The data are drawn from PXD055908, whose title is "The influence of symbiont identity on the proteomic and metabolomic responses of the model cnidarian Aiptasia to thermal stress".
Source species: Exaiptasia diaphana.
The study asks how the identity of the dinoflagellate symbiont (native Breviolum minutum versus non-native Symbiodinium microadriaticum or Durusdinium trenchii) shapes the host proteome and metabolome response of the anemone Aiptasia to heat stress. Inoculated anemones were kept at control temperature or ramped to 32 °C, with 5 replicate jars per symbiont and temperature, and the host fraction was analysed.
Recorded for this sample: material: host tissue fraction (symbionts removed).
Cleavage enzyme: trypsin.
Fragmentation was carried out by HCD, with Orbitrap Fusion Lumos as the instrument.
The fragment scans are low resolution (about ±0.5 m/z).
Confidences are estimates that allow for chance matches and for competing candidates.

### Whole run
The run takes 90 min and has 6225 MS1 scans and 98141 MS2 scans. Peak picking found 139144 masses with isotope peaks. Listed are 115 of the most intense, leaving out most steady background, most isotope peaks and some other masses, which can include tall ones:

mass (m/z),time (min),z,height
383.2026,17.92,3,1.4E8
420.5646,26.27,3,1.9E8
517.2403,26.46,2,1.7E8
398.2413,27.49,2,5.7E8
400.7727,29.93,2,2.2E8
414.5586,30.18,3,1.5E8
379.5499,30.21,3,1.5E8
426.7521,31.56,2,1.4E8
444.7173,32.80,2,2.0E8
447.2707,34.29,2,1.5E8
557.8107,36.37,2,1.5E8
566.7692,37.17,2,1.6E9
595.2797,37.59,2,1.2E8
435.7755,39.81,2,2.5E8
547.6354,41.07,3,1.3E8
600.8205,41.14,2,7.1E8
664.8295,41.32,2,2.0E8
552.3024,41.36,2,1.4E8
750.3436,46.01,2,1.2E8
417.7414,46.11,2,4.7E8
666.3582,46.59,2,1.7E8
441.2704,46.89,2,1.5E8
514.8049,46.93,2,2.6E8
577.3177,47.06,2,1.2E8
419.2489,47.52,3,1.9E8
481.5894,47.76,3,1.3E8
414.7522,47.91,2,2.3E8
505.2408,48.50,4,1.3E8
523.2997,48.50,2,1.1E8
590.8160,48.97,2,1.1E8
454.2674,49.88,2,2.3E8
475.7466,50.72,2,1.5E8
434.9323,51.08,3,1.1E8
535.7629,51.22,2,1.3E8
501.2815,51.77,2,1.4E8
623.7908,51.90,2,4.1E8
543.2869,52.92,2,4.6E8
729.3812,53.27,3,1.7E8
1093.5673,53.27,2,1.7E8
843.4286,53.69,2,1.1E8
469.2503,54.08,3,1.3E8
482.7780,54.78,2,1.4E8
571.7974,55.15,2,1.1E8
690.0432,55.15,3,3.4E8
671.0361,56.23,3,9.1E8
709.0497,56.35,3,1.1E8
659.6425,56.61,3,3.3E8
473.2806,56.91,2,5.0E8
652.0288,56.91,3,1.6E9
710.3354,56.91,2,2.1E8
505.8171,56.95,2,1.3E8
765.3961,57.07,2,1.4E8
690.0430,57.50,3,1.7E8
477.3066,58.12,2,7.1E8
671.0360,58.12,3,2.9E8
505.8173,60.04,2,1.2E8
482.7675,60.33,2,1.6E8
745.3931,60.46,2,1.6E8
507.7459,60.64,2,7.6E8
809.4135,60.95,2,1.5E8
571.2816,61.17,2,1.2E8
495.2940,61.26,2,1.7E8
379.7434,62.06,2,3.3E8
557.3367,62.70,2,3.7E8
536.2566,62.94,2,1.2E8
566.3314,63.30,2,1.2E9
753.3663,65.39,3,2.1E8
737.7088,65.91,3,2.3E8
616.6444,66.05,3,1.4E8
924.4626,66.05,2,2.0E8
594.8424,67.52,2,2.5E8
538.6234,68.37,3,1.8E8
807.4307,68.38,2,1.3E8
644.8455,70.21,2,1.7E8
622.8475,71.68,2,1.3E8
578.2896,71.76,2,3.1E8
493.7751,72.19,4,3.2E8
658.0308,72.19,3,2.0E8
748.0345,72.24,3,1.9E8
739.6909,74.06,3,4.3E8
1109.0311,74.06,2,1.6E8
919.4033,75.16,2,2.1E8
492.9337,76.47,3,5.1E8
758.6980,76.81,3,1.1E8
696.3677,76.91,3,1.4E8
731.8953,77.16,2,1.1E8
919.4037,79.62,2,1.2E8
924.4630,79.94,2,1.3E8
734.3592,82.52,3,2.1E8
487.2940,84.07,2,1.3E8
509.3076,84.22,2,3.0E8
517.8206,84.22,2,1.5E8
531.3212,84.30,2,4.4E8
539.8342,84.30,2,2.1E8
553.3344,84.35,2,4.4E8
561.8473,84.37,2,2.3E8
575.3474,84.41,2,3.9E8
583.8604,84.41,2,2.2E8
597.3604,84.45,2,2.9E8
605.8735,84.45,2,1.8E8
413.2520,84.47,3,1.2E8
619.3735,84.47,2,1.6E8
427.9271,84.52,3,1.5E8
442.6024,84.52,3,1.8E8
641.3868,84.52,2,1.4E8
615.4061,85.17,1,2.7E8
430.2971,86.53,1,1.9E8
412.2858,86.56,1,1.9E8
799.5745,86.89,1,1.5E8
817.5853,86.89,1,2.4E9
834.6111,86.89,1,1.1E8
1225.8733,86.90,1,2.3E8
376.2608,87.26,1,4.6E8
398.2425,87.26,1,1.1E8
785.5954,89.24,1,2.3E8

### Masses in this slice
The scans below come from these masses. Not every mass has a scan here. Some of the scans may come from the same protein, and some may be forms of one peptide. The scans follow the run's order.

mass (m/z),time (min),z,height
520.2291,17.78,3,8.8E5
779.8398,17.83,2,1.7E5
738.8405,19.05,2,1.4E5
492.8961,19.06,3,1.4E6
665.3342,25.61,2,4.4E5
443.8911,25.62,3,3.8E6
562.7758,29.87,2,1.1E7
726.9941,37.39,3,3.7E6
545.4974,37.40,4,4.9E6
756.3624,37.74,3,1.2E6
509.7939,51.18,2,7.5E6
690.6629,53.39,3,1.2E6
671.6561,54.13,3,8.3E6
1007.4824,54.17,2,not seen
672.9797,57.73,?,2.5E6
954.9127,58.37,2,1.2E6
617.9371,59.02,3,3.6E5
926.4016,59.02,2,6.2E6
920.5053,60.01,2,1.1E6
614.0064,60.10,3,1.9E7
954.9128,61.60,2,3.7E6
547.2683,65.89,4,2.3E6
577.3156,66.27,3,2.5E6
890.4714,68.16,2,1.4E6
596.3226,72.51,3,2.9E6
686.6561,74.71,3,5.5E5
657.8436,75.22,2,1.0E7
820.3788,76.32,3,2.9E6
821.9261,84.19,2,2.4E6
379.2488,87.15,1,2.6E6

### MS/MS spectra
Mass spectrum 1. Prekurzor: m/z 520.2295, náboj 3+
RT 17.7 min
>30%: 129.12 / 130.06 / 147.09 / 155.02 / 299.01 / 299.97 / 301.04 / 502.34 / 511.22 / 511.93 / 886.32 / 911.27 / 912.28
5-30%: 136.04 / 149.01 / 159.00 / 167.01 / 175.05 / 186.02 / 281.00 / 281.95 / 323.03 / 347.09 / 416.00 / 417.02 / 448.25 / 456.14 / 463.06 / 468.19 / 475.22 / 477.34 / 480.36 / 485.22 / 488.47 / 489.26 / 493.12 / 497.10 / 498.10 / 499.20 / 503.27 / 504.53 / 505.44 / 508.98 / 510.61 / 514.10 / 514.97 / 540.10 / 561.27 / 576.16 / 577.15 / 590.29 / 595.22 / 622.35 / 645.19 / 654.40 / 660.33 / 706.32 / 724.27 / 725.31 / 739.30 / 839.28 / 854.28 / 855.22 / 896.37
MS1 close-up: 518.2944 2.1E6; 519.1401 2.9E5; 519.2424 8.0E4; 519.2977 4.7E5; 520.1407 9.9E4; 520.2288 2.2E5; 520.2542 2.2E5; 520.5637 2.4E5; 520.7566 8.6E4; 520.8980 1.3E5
Sequence: YHSSTSGDEM[Oxidation]TSLK
Probability: 99%
Source protein: Histidine kinase/HSP90-like ATPase domain-containing protein (A0A913WZW4)
Interpreted peaks:
129.12 y1-H2O+
136.04 imm(Y)
147.09 y1+
301.04 b2+
347.09 y3+
448.25 y4+
576.16 b5+
595.22 y5+
645.19 b6-H2O+
724.27 y6+
725.31 y6+ M+1
839.28 y7+
896.37 y8+

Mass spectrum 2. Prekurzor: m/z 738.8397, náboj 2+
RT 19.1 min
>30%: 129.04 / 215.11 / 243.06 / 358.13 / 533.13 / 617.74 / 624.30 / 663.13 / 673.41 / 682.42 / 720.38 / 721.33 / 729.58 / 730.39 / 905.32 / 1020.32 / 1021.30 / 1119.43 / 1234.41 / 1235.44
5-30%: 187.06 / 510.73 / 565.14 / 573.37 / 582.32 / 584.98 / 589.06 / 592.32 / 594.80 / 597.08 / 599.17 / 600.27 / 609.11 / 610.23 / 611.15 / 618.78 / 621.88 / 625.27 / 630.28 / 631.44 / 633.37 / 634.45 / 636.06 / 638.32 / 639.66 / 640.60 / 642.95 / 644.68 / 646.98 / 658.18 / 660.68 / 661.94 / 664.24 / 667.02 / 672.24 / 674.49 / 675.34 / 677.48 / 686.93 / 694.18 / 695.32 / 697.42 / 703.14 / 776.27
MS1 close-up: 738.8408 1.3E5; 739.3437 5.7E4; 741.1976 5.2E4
Sequence: IEDVDENEEKEK
Probability: 99%
Source protein: Histidine kinase/HSP90-like ATPase domain-containing protein (A0A913WZW4)
Interpreted peaks:
129.04 y1-H2O+
215.11 a2+
243.06 b2+
358.13 b3+
510.73 y8++
533.13 y4+
617.74 y10++
682.42 y11++
729.58 p-H2O++
776.27 y6+
905.32 y7+
1020.32 y8+
1021.30 y8+ M+1
1119.43 y9+
1234.41 y10+
1235.44 y10+ M+1

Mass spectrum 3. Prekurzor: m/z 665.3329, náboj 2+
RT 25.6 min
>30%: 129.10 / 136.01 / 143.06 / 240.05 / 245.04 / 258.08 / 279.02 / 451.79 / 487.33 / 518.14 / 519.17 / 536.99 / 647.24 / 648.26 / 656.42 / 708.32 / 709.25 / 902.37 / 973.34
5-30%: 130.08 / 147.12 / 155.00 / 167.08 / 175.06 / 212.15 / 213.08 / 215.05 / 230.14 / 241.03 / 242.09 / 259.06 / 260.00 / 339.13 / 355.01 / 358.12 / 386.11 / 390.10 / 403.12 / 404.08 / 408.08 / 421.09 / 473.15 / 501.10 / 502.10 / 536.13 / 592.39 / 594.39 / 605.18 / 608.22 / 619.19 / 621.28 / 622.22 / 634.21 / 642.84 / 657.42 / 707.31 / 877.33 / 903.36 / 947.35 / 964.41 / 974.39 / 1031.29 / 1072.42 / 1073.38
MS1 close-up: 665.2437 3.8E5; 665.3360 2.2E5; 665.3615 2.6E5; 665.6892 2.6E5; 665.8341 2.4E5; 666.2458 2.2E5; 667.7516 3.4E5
Sequence: EQVAH[Carbamidomethyl]SAFVER
Probability: 90%
Source protein: Histidine kinase/HSP90-like ATPase domain-containing protein (A0A913WZW4)
Interpreted peaks:
175.06 y1+
230.14 a2+
240.05 b2-H2O+
258.08 b2+
339.13 b3-H2O+
386.11 y3-NH3+
403.12 y3+
451.79 y7++
487.33 y8++
536.99 y9++
605.18 b5-NH3+
621.28 y5+
656.42 p-H2O++
708.32 y6+
902.37 y7+
903.36 y7+ M+1
973.34 y8+
974.39 y8+ M+1
1072.42 y9+
1073.38 y9+ M+1

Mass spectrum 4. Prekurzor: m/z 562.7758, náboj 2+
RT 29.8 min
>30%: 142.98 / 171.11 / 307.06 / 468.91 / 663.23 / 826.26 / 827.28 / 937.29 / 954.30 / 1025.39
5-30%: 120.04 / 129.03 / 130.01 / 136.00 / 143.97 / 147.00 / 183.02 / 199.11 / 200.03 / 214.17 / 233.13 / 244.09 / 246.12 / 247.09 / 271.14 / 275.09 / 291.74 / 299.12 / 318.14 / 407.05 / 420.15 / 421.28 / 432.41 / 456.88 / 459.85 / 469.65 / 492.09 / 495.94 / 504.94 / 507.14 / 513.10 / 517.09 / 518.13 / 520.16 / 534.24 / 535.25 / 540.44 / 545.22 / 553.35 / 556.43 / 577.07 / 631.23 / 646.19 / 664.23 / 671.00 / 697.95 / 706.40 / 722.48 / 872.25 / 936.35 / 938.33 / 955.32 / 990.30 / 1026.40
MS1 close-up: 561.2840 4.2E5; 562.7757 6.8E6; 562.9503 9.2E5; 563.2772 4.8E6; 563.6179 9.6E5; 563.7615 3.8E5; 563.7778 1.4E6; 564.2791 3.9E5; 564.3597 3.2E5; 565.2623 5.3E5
Sequence: VAQYENLC[Carbamidomethyl]K
Probability: 99%
Source protein: Histidine kinase/HSP90-like ATPase domain-containing protein (A0A913WZW4)
Interpreted peaks:
129.03 y1-H2O+
136.00 imm(Y)
142.98 a2+
147.00 y1+
171.11 b2+
271.14 a3+
299.12 b3+
307.06 y2+
420.15 y3+
513.10 y8++
517.09 y4-NH3+
534.24 y4+
535.25 y4+ M+1
646.19 y5-NH3+
663.23 y5+
664.23 y5+ M+1
826.26 y6+
827.28 y6+ M+1
936.35 y7-H2O+
937.29 y7-NH3+
938.33 y7-NH3+ M+1
954.30 y7+
955.32 y7+ M+1
1025.39 y8+

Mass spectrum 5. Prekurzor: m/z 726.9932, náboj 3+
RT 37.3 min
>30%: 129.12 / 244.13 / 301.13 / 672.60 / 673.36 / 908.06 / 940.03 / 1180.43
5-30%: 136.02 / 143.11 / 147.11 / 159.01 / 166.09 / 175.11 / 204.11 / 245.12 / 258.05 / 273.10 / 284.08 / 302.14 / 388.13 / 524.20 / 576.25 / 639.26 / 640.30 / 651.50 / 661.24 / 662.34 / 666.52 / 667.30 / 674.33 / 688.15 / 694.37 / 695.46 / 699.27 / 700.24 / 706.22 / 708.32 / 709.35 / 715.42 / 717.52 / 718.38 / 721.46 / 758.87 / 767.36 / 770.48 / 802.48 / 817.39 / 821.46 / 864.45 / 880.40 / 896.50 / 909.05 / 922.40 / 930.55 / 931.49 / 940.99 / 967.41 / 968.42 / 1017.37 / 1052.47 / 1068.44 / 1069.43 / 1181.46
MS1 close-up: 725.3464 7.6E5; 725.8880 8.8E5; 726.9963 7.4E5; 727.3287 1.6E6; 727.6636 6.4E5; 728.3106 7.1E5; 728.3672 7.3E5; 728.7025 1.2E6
Compared with scan 1, this peptide measures about 620.29 Da heavier. Shared peaks include scan 1's b2+ and b5+. Shifted by that mass: scan 1's y1+ to 767.36 (y6+ here), y3+ to 967.41 (y8+ here), y4+ to 1068.44 (y9+ here).
Sequence: YHSSTSGDEM[Oxidation]TSLKDYVSR
Probability: 99%
Source protein: Histidine kinase/HSP90-like ATPase domain-containing protein (A0A913WZW4)
Interpreted peaks:
136.02 imm(Y)
175.11 y1+
244.13 y2-H2O+
273.10 a2+
301.13 b2+
388.13 b3+
524.20 y4+
576.25 b5+
639.26 y5+
672.60 y18+++ or y11++
758.87 y13++
767.36 y6+
802.48 y14++
880.40 y7+
896.50 y16++
940.03 y17++
967.41 y8+
968.42 y8+ M+1
1068.44 y9+
1069.43 y9+ M+1

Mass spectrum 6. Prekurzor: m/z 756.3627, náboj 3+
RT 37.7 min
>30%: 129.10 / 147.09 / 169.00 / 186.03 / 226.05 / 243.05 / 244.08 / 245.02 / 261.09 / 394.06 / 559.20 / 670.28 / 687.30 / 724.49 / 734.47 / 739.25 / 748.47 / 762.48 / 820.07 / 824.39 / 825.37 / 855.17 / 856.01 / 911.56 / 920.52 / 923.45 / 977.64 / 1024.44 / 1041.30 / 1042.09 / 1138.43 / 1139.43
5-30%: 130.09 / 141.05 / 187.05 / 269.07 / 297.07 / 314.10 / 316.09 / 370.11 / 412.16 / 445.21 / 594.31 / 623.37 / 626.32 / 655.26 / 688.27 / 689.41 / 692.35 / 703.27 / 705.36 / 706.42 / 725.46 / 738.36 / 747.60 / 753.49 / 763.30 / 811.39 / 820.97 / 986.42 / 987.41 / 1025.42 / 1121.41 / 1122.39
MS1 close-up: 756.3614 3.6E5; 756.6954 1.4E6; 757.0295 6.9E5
Sequence: GQGADEADGGSAINTVHQNAINK
Probability: 99%
Source protein: Actin-related protein 2/3 complex subunit (A0A913XYL2)
Interpreted peaks:
129.10 y1-H2O+
147.09 y1+
169.00 b2-NH3+
186.03 b2+
226.05 b3-NH3+
243.05 b3+
261.09 y2+
297.07 b4-NH3+
314.10 b4+
445.21 y4+
559.20 y5+
626.32 y11++
687.30 y6+
705.36 y13++
753.49 y15-H2O++
762.48 y15++
811.39 y16-NH3++ or y16-H2O++
820.07 y16++
824.39 y7+
825.37 y7+ M+1
855.17 b18++ or y17++
923.45 y8+
977.64 y19++
1024.44 y9+
1025.42 y9+ M+1
1041.30 y21++
1138.43 y10+
1139.43 y10+ M+1

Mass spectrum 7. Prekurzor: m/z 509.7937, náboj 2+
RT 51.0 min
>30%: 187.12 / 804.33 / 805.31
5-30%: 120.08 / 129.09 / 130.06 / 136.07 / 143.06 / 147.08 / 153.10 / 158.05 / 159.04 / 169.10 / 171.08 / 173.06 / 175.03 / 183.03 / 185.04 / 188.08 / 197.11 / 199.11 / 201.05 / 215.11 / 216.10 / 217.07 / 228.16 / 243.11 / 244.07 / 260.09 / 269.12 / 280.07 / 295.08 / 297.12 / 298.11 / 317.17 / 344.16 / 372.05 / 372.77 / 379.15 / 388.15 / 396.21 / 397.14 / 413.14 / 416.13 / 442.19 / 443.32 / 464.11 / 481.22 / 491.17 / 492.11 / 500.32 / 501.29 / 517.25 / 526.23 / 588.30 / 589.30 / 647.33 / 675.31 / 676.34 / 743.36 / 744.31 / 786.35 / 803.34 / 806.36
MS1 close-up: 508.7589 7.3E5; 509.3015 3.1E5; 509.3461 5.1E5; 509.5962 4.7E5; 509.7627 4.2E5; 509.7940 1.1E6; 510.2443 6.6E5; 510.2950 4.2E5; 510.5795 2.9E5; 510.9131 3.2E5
Sequence: TLESSIAGLK
Probability: 99%
Source protein: Actin-related protein 2/3 complex subunit (A0A913XYL2)
Interpreted peaks:
129.09 y1-H2O+
147.08 y1+
187.12 a2+
197.11 b2-H2O+
215.11 b2+
243.11 y2-NH3+
260.09 y2+
317.17 y3+
344.16 b3+
388.15 y4+
413.14 b4-H2O+
588.30 y6+
675.31 y7+
676.34 y7+ M+1
786.35 y8-H2O+
804.33 y8+
805.31 y8+ M+1

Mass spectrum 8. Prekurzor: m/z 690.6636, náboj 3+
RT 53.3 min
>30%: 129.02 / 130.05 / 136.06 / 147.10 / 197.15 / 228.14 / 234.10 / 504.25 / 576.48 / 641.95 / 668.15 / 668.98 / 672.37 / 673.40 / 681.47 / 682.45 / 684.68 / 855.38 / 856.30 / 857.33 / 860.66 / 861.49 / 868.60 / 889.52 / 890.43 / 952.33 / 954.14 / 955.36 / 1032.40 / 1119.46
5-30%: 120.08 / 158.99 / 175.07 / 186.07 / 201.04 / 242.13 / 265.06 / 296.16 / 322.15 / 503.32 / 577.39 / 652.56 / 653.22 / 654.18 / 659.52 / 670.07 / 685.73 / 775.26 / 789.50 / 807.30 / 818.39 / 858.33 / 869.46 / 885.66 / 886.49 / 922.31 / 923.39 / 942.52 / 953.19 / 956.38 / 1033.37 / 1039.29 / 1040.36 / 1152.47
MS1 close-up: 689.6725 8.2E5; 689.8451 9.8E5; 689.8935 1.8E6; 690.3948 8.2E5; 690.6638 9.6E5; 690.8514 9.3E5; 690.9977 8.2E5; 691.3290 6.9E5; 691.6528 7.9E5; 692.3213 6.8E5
Sequence: YESLTDPTKLDSC[Carbamidomethyl]QD[Carbamidomethyl]LK
Probability: 20%
Lower-ranked matches: YESLTDPTKLD[Carbamidomethyl]SC[Carbamidomethyl]QDLK (15%)
These differ only in where the modification sits.
Source protein: Histidine kinase/HSP90-like ATPase domain-containing protein (A0A913WZW4), if the peptide is right
Interpreted peaks (first sequence):
129.02 y1-H2O+
136.06 imm(Y)
147.10 y1+
242.13 y2-H2O+
265.06 a2+
681.47 y11++
684.68 p-H2O+++
789.50 y13++
807.30 y6+
889.52 y15++
922.31 y7+
954.14 y16++

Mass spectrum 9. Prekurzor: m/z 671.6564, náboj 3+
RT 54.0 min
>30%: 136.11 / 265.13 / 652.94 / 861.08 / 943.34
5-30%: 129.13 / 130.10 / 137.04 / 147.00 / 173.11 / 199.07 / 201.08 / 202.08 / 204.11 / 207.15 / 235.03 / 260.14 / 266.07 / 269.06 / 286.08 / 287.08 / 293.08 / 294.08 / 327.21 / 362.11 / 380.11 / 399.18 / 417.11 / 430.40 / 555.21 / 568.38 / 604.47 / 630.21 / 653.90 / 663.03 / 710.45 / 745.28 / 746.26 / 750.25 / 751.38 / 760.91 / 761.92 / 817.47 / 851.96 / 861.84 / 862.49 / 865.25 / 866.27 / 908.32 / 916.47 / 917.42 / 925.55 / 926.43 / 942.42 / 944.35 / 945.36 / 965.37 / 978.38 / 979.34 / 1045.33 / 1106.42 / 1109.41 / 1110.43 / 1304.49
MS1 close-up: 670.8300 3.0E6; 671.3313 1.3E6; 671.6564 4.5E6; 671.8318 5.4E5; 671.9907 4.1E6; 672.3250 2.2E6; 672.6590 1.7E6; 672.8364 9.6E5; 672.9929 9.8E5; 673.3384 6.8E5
Sequence: YESLTDPTKLDSC[Carbamidomethyl]QDLK
Probability: 99%
Source protein: Histidine kinase/HSP90-like ATPase domain-containing protein (A0A913WZW4)
Interpreted peaks:
129.13 y1-H2O+
136.11 imm(Y)
147.00 y1+
260.14 y2+
265.13 a2+
293.08 b2+
362.11 b3-H2O+
380.11 b3+
604.47 y10++
652.94 y11++
710.45 y12++
750.25 y6+
751.38 y6+ M+1
760.91 y13++
817.47 y14++
851.96 y15-H2O++
861.08 y15++
865.25 y7+
866.27 y7+ M+1
916.47 y16-H2O++
925.55 y16++
978.38 y8+
979.34 y8+ M+1
1106.42 y9+
1304.49 y11+

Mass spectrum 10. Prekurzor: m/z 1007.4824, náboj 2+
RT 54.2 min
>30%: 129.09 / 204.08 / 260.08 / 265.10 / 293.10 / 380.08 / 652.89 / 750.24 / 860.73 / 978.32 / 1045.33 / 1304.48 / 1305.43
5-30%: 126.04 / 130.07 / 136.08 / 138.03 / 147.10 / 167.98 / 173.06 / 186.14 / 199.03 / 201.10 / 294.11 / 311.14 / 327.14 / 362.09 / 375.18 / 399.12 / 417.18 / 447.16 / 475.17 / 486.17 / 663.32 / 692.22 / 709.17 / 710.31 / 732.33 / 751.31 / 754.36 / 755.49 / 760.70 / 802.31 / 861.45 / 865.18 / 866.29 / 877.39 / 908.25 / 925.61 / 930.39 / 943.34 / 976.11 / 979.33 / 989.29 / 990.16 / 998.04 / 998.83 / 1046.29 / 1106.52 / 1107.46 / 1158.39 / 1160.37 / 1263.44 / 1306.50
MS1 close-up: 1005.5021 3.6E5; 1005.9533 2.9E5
Sequence: YESLTDPTKLDSC[Carbamidomethyl]QDLK picked at isotope +1
Probability: 99%
Source protein: Histidine kinase/HSP90-like ATPase domain-containing protein (A0A913WZW4)
Interpreted peaks:
129.09 y1-H2O+
147.10 y1+
260.08 y2+
265.10 a2+
293.10 b2+
362.09 b3-H2O+
375.18 y3+
380.08 b3+
475.17 b4-H2O+
486.17 y4-NH3+
652.89 y11++
663.32 y5+
709.17 b6+
710.31 y12++
750.24 y6+
751.31 y6+ M+1
760.70 y13++
860.73 y15++
865.18 y7+
866.29 y7+ M+1
877.39 b15++
978.32 y8+
979.33 y8+ M+1
998.04 p-H2O++
1106.52 y9+
1107.46 y9+ M+1
1263.44 b11+
1304.48 y11+
1305.43 y11+ M+1

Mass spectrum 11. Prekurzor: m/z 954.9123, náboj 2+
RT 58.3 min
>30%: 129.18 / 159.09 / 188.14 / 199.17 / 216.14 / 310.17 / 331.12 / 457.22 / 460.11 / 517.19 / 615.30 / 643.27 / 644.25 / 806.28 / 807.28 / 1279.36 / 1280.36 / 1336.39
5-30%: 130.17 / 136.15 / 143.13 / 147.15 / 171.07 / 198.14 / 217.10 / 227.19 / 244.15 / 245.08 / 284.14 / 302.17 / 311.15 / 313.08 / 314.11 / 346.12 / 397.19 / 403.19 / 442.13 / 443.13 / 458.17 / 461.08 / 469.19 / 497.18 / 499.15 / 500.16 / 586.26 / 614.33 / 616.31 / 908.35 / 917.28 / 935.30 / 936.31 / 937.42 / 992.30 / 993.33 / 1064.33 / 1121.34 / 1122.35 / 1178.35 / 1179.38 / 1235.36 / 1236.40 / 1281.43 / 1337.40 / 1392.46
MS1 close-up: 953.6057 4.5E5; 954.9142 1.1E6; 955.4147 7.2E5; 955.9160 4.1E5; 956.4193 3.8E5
Sequence: NTDE[Carbamidomethyl]ITNEEYGEFYK
Probability: 45%
Lower-ranked matches: NTDEITNE[Carbamidomethyl]EYGEFYK (15%); NTDEITNEE[Carbamidomethyl]YGEFYK (15%)
These differ only in where the modification sits.
Source protein: Histidine kinase/HSP90-like ATPase domain-containing protein (A0A913WZW4), if the peptide is right
Interpreted peaks (first sequence):
129.18 y1-H2O+
136.15 imm(Y)
147.15 y1+
188.14 a2+
198.14 b2-H2O+
216.14 b2+
310.17 y2+
313.08 b3-H2O+
331.12 b3+
457.22 y3+
458.17 y3+ M+1
499.15 b4-H2O+
500.16 b4-NH3+
517.19 b4+
586.26 y4+
643.27 y5+
644.25 y5+ M+1
806.28 y6+
807.28 y6+ M+1
935.30 y7+
1064.33 y8+
1178.35 y9+
1179.38 y9+ M+1
1279.36 y10+
1280.36 y10+ M+1

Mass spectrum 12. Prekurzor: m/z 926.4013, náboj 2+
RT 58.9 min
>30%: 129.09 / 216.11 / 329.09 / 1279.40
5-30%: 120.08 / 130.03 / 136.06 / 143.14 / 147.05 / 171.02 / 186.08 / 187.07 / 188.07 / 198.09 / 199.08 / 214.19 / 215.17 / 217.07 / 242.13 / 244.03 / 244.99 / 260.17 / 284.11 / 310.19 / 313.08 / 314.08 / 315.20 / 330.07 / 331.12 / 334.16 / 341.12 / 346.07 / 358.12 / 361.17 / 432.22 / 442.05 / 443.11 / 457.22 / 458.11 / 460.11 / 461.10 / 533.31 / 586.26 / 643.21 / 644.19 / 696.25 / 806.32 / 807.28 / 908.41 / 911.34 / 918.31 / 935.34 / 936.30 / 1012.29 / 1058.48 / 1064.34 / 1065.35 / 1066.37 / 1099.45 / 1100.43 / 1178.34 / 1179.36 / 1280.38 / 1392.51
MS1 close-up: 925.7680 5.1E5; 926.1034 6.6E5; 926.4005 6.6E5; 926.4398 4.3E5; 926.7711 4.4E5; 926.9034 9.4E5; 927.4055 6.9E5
Sequence: NTDEITNEEYGEFYK
Probability: 99%
Source protein: Histidine kinase/HSP90-like ATPase domain-containing protein (A0A913WZW4)
Interpreted peaks:
120.08 imm(F)
129.09 y1-H2O+
136.06 imm(Y)
147.05 y1+
188.07 a2+
198.09 b2-H2O+
199.08 b2-NH3+
216.11 b2+
310.19 y2+
313.08 b3-H2O+
331.12 b3+
442.05 b4-H2O+
443.11 b4-NH3+
457.22 y3+
458.11 y3+ M+1
460.11 b4+
461.10 b4+ M+1
586.26 y4+
643.21 y5+
644.19 y5+ M+1
806.32 y6+
807.28 y6+ M+1
935.34 y7+
936.30 y7+ M+1
1064.34 y8+
1065.35 y8+ M+1
1178.34 y9+
1179.36 y9+ M+1
1279.40 y10+
1280.38 y10+ M+1
1392.51 y11+

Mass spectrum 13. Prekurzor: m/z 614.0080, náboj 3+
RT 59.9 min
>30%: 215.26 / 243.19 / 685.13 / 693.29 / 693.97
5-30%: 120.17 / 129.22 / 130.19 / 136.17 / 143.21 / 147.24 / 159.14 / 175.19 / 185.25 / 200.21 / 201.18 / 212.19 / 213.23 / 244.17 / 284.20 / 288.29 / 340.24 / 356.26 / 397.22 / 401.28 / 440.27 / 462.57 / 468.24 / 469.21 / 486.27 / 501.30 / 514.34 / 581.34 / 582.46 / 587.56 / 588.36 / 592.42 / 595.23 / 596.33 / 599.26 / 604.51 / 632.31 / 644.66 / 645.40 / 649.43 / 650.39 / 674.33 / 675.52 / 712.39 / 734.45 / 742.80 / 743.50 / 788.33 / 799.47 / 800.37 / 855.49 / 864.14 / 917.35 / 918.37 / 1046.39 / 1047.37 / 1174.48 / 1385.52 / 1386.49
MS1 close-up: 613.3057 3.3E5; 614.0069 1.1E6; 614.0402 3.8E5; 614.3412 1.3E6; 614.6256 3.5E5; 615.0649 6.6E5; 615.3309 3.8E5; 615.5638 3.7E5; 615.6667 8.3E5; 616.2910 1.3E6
Sequence: IEIVPNKEENC[Carbamidomethyl]LIIR
Probability: 99%
Source protein: Histidine kinase/HSP90-like ATPase domain-containing protein (A0A913WZW4)
Interpreted peaks:
175.19 y1+
201.18 y3++
215.26 a2+
243.19 b2+
288.29 y2+
356.26 b3+
401.28 y3+
514.34 y4+
644.66 y10++
649.43 b6-NH3+
674.33 y5+
693.29 y11++
742.80 y12++
788.33 y6+
799.47 y13++
864.14 y14++
917.35 y7+
918.37 y7+ M+1
1046.39 y8+
1047.37 y8+ M+1
1174.48 y9+
1385.52 y11+
1386.49 y11+ M+1

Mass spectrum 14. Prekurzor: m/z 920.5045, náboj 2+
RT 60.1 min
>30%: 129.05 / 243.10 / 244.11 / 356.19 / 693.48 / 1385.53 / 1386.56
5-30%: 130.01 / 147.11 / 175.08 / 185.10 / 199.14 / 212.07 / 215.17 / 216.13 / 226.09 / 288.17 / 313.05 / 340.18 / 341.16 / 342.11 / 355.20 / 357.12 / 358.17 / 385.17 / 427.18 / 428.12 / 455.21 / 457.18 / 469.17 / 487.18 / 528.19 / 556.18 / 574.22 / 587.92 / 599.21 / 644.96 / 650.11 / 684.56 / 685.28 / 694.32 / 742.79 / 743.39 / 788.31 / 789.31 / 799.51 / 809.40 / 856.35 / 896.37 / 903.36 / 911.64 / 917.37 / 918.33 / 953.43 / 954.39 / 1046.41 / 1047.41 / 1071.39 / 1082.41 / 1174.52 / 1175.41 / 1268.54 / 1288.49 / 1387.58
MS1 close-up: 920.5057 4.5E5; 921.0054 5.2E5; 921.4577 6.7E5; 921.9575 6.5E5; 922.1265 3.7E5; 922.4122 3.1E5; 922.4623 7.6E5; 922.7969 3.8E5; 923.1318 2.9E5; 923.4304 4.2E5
Same neutral mass as scan 13, at another charge and at about the same time. Recurring here: that scan's y7+, y8+, y9+, y10++, y11+, y11++, y12++ and y13++.
Sequence: IEIVPNKEENC[Carbamidomethyl]LIIR
Probability: 99%
Source protein: Histidine kinase/HSP90-like ATPase domain-containing protein (A0A913WZW4)
Interpreted peaks:
175.08 y1+
215.17 a2+
226.09 b2-NH3+
243.10 b2+
288.17 y2+
356.19 b3+
357.12 b3+ M+1
427.18 a4+
455.21 b4+
587.92 y9++
644.96 y10++
693.48 y11++
742.79 y12++
788.31 y6+
799.51 y13++
911.64 p-H2O++
917.37 y7+
918.33 y7+ M+1
1046.41 y8+
1047.41 y8+ M+1
1174.52 y9+
1175.41 y9+ M+1
1288.49 y10+
1385.53 y11+
1386.56 y11+ M+1

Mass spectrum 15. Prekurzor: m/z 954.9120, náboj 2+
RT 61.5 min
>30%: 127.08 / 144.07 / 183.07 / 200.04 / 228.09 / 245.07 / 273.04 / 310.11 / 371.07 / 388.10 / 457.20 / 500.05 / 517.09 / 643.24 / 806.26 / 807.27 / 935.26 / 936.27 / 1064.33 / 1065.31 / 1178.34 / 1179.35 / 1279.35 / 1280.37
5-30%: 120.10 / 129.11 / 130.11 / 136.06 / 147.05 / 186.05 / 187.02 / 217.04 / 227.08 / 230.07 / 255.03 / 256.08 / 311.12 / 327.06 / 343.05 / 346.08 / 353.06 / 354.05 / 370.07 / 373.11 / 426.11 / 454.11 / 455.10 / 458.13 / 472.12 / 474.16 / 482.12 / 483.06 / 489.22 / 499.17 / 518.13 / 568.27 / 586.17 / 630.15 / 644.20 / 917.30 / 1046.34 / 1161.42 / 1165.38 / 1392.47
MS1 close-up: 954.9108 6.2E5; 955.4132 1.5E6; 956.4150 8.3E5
Sequence: [Carbamidomethyl]-NTDEITNEEYGEFYK
Probability: 45%
Source protein: Histidine kinase/HSP90-like ATPase domain-containing protein (A0A913WZW4), if the peptide is right
Interpreted peaks:
120.10 imm(F)
136.06 imm(Y)
144.07 a1+
147.05 y1+
245.07 a2+
255.03 b2-H2O+
273.04 b2+
310.11 y2+
370.07 b3-H2O+
371.07 b3-NH3+
388.10 b3+
457.20 y3+
458.13 y3+ M+1
499.17 b4-H2O+
500.05 b4-NH3+
517.09 b4+
518.13 b4+ M+1
568.27 y4-H2O+
586.17 y4+
630.15 b5+
643.24 y5+
644.20 y5+ M+1
806.26 y6+
807.27 y6+ M+1
917.30 y7-H2O+
935.26 y7+
936.27 y7+ M+1
1046.34 y8-H2O+
1064.33 y8+
1065.31 y8+ M+1
1161.42 y9-NH3+
1178.34 y9+
1179.35 y9+ M+1
1279.35 y10+
1280.37 y10+ M+1
1392.47 y11+

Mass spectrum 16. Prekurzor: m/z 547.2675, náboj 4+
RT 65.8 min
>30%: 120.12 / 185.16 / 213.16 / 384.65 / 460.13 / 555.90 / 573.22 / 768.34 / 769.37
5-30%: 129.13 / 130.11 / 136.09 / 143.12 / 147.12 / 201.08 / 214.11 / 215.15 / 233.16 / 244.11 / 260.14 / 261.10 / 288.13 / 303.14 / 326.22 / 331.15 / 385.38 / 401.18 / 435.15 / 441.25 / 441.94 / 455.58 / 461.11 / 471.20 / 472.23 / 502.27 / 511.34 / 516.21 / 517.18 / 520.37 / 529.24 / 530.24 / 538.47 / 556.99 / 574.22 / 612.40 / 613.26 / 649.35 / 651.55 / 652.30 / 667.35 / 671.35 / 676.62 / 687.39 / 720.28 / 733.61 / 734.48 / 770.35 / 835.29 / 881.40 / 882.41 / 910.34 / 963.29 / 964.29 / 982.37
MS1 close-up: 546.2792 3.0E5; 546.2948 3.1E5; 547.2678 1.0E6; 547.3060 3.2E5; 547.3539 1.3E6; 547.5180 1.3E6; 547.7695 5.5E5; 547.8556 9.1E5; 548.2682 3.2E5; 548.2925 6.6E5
Sequence: [Carbamidomethyl]-C[Carbamidomethyl]LELFNEIAEDKDNYKK
Probability: 75%
Source protein: Histidine kinase/HSP90-like ATPase domain-containing protein (A0A913WZW4), if the peptide is right
Interpreted peaks:
120.12 imm(F)
136.09 imm(Y)
147.12 y1+
303.14 a2+
331.15 b2+
460.13 b3+
461.11 b3+ M+1
520.37 y8++
555.90 y9++
573.22 b4+
612.40 y10++
667.35 y5+
687.39 b11-H2O++
720.28 b5+
910.34 y7+
963.29 b7+

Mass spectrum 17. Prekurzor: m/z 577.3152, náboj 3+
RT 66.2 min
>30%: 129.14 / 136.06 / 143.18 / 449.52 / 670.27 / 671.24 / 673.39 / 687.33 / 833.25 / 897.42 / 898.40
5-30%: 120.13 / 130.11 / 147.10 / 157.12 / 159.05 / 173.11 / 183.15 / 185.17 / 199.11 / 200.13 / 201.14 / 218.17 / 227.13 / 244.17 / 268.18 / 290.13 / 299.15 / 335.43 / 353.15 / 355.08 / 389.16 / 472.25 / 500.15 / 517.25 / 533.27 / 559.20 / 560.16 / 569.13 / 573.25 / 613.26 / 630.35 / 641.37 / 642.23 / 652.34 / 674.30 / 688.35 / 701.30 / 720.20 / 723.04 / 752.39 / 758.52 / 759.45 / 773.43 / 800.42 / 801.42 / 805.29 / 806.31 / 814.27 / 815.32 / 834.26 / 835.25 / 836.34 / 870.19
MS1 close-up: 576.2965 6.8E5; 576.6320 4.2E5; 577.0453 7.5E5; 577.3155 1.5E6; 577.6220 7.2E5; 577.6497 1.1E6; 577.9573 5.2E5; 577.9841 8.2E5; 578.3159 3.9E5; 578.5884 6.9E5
Sequence: HSQFIGYPIGLQLEK
Probability: 99%
Source protein: Histidine kinase/HSP90-like ATPase domain-containing protein (A0A913WZW4)
Interpreted peaks:
120.13 imm(F)
136.06 imm(Y)
147.10 y1+
353.15 b3+
389.16 y3+
449.52 y8++
500.15 b4+
517.25 y4+
559.20 y10++
613.26 b5+
630.35 y5+
670.27 b6+
687.33 y6+
688.35 y6+ M+1
800.42 y7+
801.42 y7+ M+1
833.25 b7+
834.26 b7+ M+1
897.42 y8+
898.40 y8+ M+1

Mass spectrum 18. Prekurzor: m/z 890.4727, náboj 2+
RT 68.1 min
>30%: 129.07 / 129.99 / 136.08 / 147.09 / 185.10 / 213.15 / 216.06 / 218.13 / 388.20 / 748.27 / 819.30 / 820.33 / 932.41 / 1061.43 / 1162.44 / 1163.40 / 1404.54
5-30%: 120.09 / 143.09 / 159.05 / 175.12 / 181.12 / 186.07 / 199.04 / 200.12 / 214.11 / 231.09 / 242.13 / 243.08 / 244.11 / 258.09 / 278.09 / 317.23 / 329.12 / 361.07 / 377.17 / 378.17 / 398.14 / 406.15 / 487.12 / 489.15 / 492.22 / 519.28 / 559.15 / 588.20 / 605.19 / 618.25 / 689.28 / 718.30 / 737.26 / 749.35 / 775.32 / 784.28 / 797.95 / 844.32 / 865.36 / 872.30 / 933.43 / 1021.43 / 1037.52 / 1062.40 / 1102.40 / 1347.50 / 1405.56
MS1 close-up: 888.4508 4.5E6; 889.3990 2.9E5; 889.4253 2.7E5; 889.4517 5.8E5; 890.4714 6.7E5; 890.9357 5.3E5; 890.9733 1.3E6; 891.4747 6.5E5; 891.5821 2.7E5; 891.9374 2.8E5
Sequence: IVYGGGATEIAC[Carbamidomethyl]SLAVAK
Probability: 99%
Source protein: Chaperonin containing TCP1 subunit 5 (A0A913YCZ5)
Interpreted peaks:
129.07 y1-H2O+
136.08 imm(Y)
147.09 y1+
185.10 a2+
213.15 b2+
218.13 y2+
317.23 y3+
388.20 y4+
519.28 a6+
588.20 y6+
618.25 b7+
748.27 y7+
784.28 y16++
819.30 y8+
820.33 y8+ M+1
932.41 y9+
933.43 y9+ M+1
1061.43 y10+
1062.40 y10+ M+1
1162.44 y11+
1163.40 y11+ M+1
1347.50 y14+
1404.54 y15+
1405.56 y15+ M+1

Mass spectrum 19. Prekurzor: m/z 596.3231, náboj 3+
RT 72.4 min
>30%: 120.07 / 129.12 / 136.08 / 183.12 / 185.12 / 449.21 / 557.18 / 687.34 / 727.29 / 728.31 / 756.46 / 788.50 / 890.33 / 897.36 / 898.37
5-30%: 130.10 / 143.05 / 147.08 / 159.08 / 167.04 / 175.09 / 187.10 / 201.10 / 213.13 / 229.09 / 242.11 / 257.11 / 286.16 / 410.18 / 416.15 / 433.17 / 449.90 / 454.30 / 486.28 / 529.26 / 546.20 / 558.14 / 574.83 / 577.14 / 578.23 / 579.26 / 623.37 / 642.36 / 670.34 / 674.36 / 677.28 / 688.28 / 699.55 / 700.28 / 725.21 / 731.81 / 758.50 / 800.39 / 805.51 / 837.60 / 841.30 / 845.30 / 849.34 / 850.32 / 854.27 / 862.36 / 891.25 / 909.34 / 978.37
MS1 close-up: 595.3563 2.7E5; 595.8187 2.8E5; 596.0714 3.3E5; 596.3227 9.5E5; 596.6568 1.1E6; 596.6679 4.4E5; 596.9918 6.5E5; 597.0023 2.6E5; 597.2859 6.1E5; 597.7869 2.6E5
Sequence: H[Carbamidomethyl]SQFIGYPIGLQLEK
Probability: 40%
Lower-ranked matches: [Carbamidomethyl]-HSQFIGYPIGLQLEK (30%)
These differ only in where the modification sits.
Source protein: Histidine kinase/HSP90-like ATPase domain-containing protein (A0A913WZW4), if the peptide is right
Interpreted peaks (first sequence):
120.07 imm(F)
129.12 y1-H2O+
136.08 imm(Y)
147.08 y1+
167.04 a1+
410.18 b3+
449.21 y8++
557.18 b4+
670.34 b5+ or y6-NH3+
687.34 y6+
688.28 y6+ M+1
700.28 b12++
727.29 b6+
728.31 b6+ M+1
756.46 b13++
800.39 y7+
890.33 b7+
891.25 b7+ M+1
897.36 y8+
898.37 y8+ M+1

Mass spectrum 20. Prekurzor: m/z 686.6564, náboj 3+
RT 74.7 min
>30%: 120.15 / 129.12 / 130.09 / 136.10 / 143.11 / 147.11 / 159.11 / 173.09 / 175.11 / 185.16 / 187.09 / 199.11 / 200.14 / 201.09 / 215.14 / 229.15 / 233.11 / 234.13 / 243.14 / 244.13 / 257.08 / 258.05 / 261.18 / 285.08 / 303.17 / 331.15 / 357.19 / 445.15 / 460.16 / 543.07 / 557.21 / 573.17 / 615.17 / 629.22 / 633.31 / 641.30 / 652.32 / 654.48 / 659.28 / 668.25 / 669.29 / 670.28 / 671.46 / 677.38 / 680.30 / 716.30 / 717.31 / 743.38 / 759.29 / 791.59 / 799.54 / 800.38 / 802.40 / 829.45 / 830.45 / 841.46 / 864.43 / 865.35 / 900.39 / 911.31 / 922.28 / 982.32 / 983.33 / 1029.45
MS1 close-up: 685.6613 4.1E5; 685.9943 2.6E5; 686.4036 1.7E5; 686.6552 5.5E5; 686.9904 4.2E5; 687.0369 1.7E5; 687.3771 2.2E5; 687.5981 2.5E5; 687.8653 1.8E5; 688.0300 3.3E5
Sequence: [Carbamidomethyl]-C[Carbamidomethyl]LELFNEIAEDKDNYK
Probability: 40%
Source protein: Histidine kinase/HSP90-like ATPase domain-containing protein (A0A913WZW4), if the peptide is right
Interpreted peaks:
120.15 imm(F)
136.10 imm(Y)
147.11 y1+
303.17 a2+
331.15 b2+
460.16 b3+
573.17 b4+
743.38 y12++
864.43 y14++
911.31 y7+
982.32 y8+
983.33 y8+ M+1

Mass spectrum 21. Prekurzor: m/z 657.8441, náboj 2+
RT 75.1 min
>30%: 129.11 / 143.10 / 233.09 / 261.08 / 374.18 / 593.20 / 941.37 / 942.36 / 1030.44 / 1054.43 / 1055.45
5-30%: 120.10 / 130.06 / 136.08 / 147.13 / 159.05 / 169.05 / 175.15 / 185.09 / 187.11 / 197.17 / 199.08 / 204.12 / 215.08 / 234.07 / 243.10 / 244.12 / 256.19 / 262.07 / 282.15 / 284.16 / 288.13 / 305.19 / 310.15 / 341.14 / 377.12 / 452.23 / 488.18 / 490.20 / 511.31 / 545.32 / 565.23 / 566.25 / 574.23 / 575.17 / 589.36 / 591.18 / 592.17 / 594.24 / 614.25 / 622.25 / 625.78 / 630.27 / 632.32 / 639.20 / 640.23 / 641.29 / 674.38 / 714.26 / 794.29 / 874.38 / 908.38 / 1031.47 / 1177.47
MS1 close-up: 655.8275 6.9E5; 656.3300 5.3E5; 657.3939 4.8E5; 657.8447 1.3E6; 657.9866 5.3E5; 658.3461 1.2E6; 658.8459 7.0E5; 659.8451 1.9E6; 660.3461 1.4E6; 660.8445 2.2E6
Sequence: M[Oxidation]IIFNDIFTGK
Probability: 99%
Source protein: TCTP domain-containing protein (A0A913XZR7)
Interpreted peaks:
120.10 imm(F)
129.11 y1-H2O+
147.13 y1+
204.12 y2+
233.09 a2+
243.10 b2-H2O+
261.08 b2+
288.13 y3-NH3+
305.19 y3+
374.18 b3+
452.23 y4+
565.23 y5+
794.29 y7+
941.37 y8+
942.36 y8+ M+1
1054.43 y9+
1055.45 y9+ M+1

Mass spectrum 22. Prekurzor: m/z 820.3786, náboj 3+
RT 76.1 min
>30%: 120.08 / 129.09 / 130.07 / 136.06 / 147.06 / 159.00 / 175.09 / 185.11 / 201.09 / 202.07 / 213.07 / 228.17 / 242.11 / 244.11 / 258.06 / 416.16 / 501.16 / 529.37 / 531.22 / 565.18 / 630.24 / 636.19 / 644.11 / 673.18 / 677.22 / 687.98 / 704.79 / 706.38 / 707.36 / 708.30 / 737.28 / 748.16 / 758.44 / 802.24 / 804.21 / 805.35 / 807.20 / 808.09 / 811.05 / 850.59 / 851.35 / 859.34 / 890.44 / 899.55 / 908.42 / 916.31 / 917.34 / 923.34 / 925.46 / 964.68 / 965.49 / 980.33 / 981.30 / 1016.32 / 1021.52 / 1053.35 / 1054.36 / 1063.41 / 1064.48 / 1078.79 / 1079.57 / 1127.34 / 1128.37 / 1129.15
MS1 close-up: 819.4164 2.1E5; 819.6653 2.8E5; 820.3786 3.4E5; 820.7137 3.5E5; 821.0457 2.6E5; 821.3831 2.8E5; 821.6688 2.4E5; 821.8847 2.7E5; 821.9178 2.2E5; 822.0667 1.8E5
Sequence: LVSSPC[Carbamidomethyl]C[Carbamidomethyl]IVTSQFGWTANM[Oxidation]ER
Probability: 99%
Source protein: Histidine kinase/HSP90-like ATPase domain-containing protein (A0A913WZW4)
Interpreted peaks:
120.08 imm(F)
159.00 imm(W)
175.09 y1+
185.11 a2+
213.07 b2+
565.18 y4+
636.19 y5+
737.28 y6+
804.21 b7+
908.42 y15++
923.34 y7+
980.33 y8+
981.30 y8+ M+1
1016.32 b9+
1127.34 y9+

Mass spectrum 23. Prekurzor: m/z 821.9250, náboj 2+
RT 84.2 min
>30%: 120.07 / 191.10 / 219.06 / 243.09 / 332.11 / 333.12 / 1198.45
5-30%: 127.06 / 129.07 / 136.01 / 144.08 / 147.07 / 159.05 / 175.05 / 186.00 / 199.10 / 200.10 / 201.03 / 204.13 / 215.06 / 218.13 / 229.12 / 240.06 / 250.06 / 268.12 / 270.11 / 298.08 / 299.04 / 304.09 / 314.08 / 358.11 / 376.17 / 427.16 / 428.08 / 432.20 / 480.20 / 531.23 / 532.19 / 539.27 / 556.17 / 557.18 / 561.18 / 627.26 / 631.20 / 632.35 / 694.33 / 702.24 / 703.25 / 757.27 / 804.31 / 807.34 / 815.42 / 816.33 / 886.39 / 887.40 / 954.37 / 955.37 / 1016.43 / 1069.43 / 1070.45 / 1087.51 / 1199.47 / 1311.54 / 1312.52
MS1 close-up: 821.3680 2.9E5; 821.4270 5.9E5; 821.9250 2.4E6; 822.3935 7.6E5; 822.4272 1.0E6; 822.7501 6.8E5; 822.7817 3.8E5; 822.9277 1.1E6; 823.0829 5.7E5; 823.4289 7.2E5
Sequence: M[Oxidation]ALLEDFLYVVDAK
Probability: 99%
Source protein: TCTP domain-containing protein (A0A913XZR7)
Interpreted peaks:
120.07 imm(F)
129.07 y1-H2O+
136.01 imm(Y)
147.07 y1+
191.10 a2+
200.10 y2-H2O+
218.13 y2+
219.06 b2+
304.09 a3+
314.08 b3-H2O+
332.11 b3+
427.16 b4-H2O+
432.20 y4+
531.23 y5+
556.17 b5-H2O+
694.33 y6+
807.34 y7+
954.37 y8+
955.37 y8+ M+1
1069.43 y9+
1070.45 y9+ M+1
1198.45 y10+
1199.47 y10+ M+1
1311.54 y11+
1312.52 y11+ M+1

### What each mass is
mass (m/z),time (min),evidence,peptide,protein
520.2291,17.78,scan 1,YHSSTSGDEM[Oxidation]TSLK,Histidine kinase/HSP90-like ATPase domain-containing protein (A0A913WZW4)
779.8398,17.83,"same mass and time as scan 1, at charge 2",YHSSTSGDEM[Oxidation]TSLK,Histidine kinase/HSP90-like ATPase domain-containing protein (A0A913WZW4)
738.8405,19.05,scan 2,IEDVDENEEKEK,Histidine kinase/HSP90-like ATPase domain-containing protein (A0A913WZW4)
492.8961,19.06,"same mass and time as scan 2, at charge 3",IEDVDENEEKEK,Histidine kinase/HSP90-like ATPase domain-containing protein (A0A913WZW4)
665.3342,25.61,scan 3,EQVAH[Carbamidomethyl]SAFVER,Histidine kinase/HSP90-like ATPase domain-containing protein (A0A913WZW4)
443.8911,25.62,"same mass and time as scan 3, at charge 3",EQVAH[Carbamidomethyl]SAFVER,Histidine kinase/HSP90-like ATPase domain-containing protein (A0A913WZW4)
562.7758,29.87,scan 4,VAQYENLC[Carbamidomethyl]K,Histidine kinase/HSP90-like ATPase domain-containing protein (A0A913WZW4)
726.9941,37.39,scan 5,YHSSTSGDEM[Oxidation]TSLKDYVSR,Histidine kinase/HSP90-like ATPase domain-containing protein (A0A913WZW4)
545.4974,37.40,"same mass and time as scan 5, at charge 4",YHSSTSGDEM[Oxidation]TSLKDYVSR,Histidine kinase/HSP90-like ATPase domain-containing protein (A0A913WZW4)
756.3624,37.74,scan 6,GQGADEADGGSAINTVHQNAINK,Actin-related protein 2/3 complex subunit (A0A913XYL2)
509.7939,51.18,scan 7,TLESSIAGLK,Actin-related protein 2/3 complex subunit (A0A913XYL2)
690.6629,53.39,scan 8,YESLTDPTKLDSC[Carbamidomethyl]QD[Carbamidomethyl]LK (only a guess),"Histidine kinase/HSP90-like ATPase domain-containing protein (A0A913WZW4), if the peptide is right"
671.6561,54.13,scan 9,YESLTDPTKLDSC[Carbamidomethyl]QDLK,Histidine kinase/HSP90-like ATPase domain-containing protein (A0A913WZW4)
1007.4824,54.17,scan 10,YESLTDPTKLDSC[Carbamidomethyl]QDLK picked at isotope +1,Histidine kinase/HSP90-like ATPase domain-containing protein (A0A913WZW4)
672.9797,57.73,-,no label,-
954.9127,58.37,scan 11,NTDE[Carbamidomethyl]ITNEEYGEFYK (only a guess),"Histidine kinase/HSP90-like ATPase domain-containing protein (A0A913WZW4), if the peptide is right"
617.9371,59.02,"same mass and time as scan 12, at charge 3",NTDEITNEEYGEFYK,Histidine kinase/HSP90-like ATPase domain-containing protein (A0A913WZW4)
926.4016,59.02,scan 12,NTDEITNEEYGEFYK,Histidine kinase/HSP90-like ATPase domain-containing protein (A0A913WZW4)
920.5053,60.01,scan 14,IEIVPNKEENC[Carbamidomethyl]LIIR,Histidine kinase/HSP90-like ATPase domain-containing protein (A0A913WZW4)
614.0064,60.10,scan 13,IEIVPNKEENC[Carbamidomethyl]LIIR,Histidine kinase/HSP90-like ATPase domain-containing protein (A0A913WZW4)
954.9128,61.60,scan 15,[Carbamidomethyl]-NTDEITNEEYGEFYK (only a guess),"Histidine kinase/HSP90-like ATPase domain-containing protein (A0A913WZW4), if the peptide is right"
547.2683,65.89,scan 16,[Carbamidomethyl]-C[Carbamidomethyl]LELFNEIAEDKDNYKK (uncertain),"Histidine kinase/HSP90-like ATPase domain-containing protein (A0A913WZW4), if the peptide is right"
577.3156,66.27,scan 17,HSQFIGYPIGLQLEK,Histidine kinase/HSP90-like ATPase domain-containing protein (A0A913WZW4)
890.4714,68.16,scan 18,IVYGGGATEIAC[Carbamidomethyl]SLAVAK,Chaperonin containing TCP1 subunit 5 (A0A913YCZ5)
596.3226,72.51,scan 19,H[Carbamidomethyl]SQFIGYPIGLQLEK (only a guess),"Histidine kinase/HSP90-like ATPase domain-containing protein (A0A913WZW4), if the peptide is right"
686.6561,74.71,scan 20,[Carbamidomethyl]-C[Carbamidomethyl]LELFNEIAEDKDNYK (only a guess),"Histidine kinase/HSP90-like ATPase domain-containing protein (A0A913WZW4), if the peptide is right"
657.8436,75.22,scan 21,M[Oxidation]IIFNDIFTGK,TCTP domain-containing protein (A0A913XZR7)
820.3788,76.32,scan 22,LVSSPC[Carbamidomethyl]C[Carbamidomethyl]IVTSQFGWTANM[Oxidation]ER,Histidine kinase/HSP90-like ATPase domain-containing protein (A0A913WZW4)
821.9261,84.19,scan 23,M[Oxidation]ALLEDFLYVVDAK,TCTP domain-containing protein (A0A913XZR7)
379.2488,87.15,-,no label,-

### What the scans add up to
- Scans 1, 2, 3, 4, 5, 9, 10, 12, 13, 14, 17 and 22: 10 peptides of Histidine kinase/HSP90-like ATPase domain-containing protein (A0A913WZW4). These scans cover residues 60-91, 209-223, 254-265, 292-306, 457-475, 492-502, 557-565 and 584-604 of its 726 residues. Scans 8, 11, 15, 16, 19 and 20 may belong here too.
- Scans 6 and 7: 2 peptides of Actin-related protein 2/3 complex subunit (A0A913XYL2). These scans cover residues 314-336 and 366-375 of its 377 residues.
- Scans 21 and 23: 2 peptides of TCTP domain-containing protein (A0A913XZR7). These scans cover residues 1-11 and 20-33 of its 194 residues.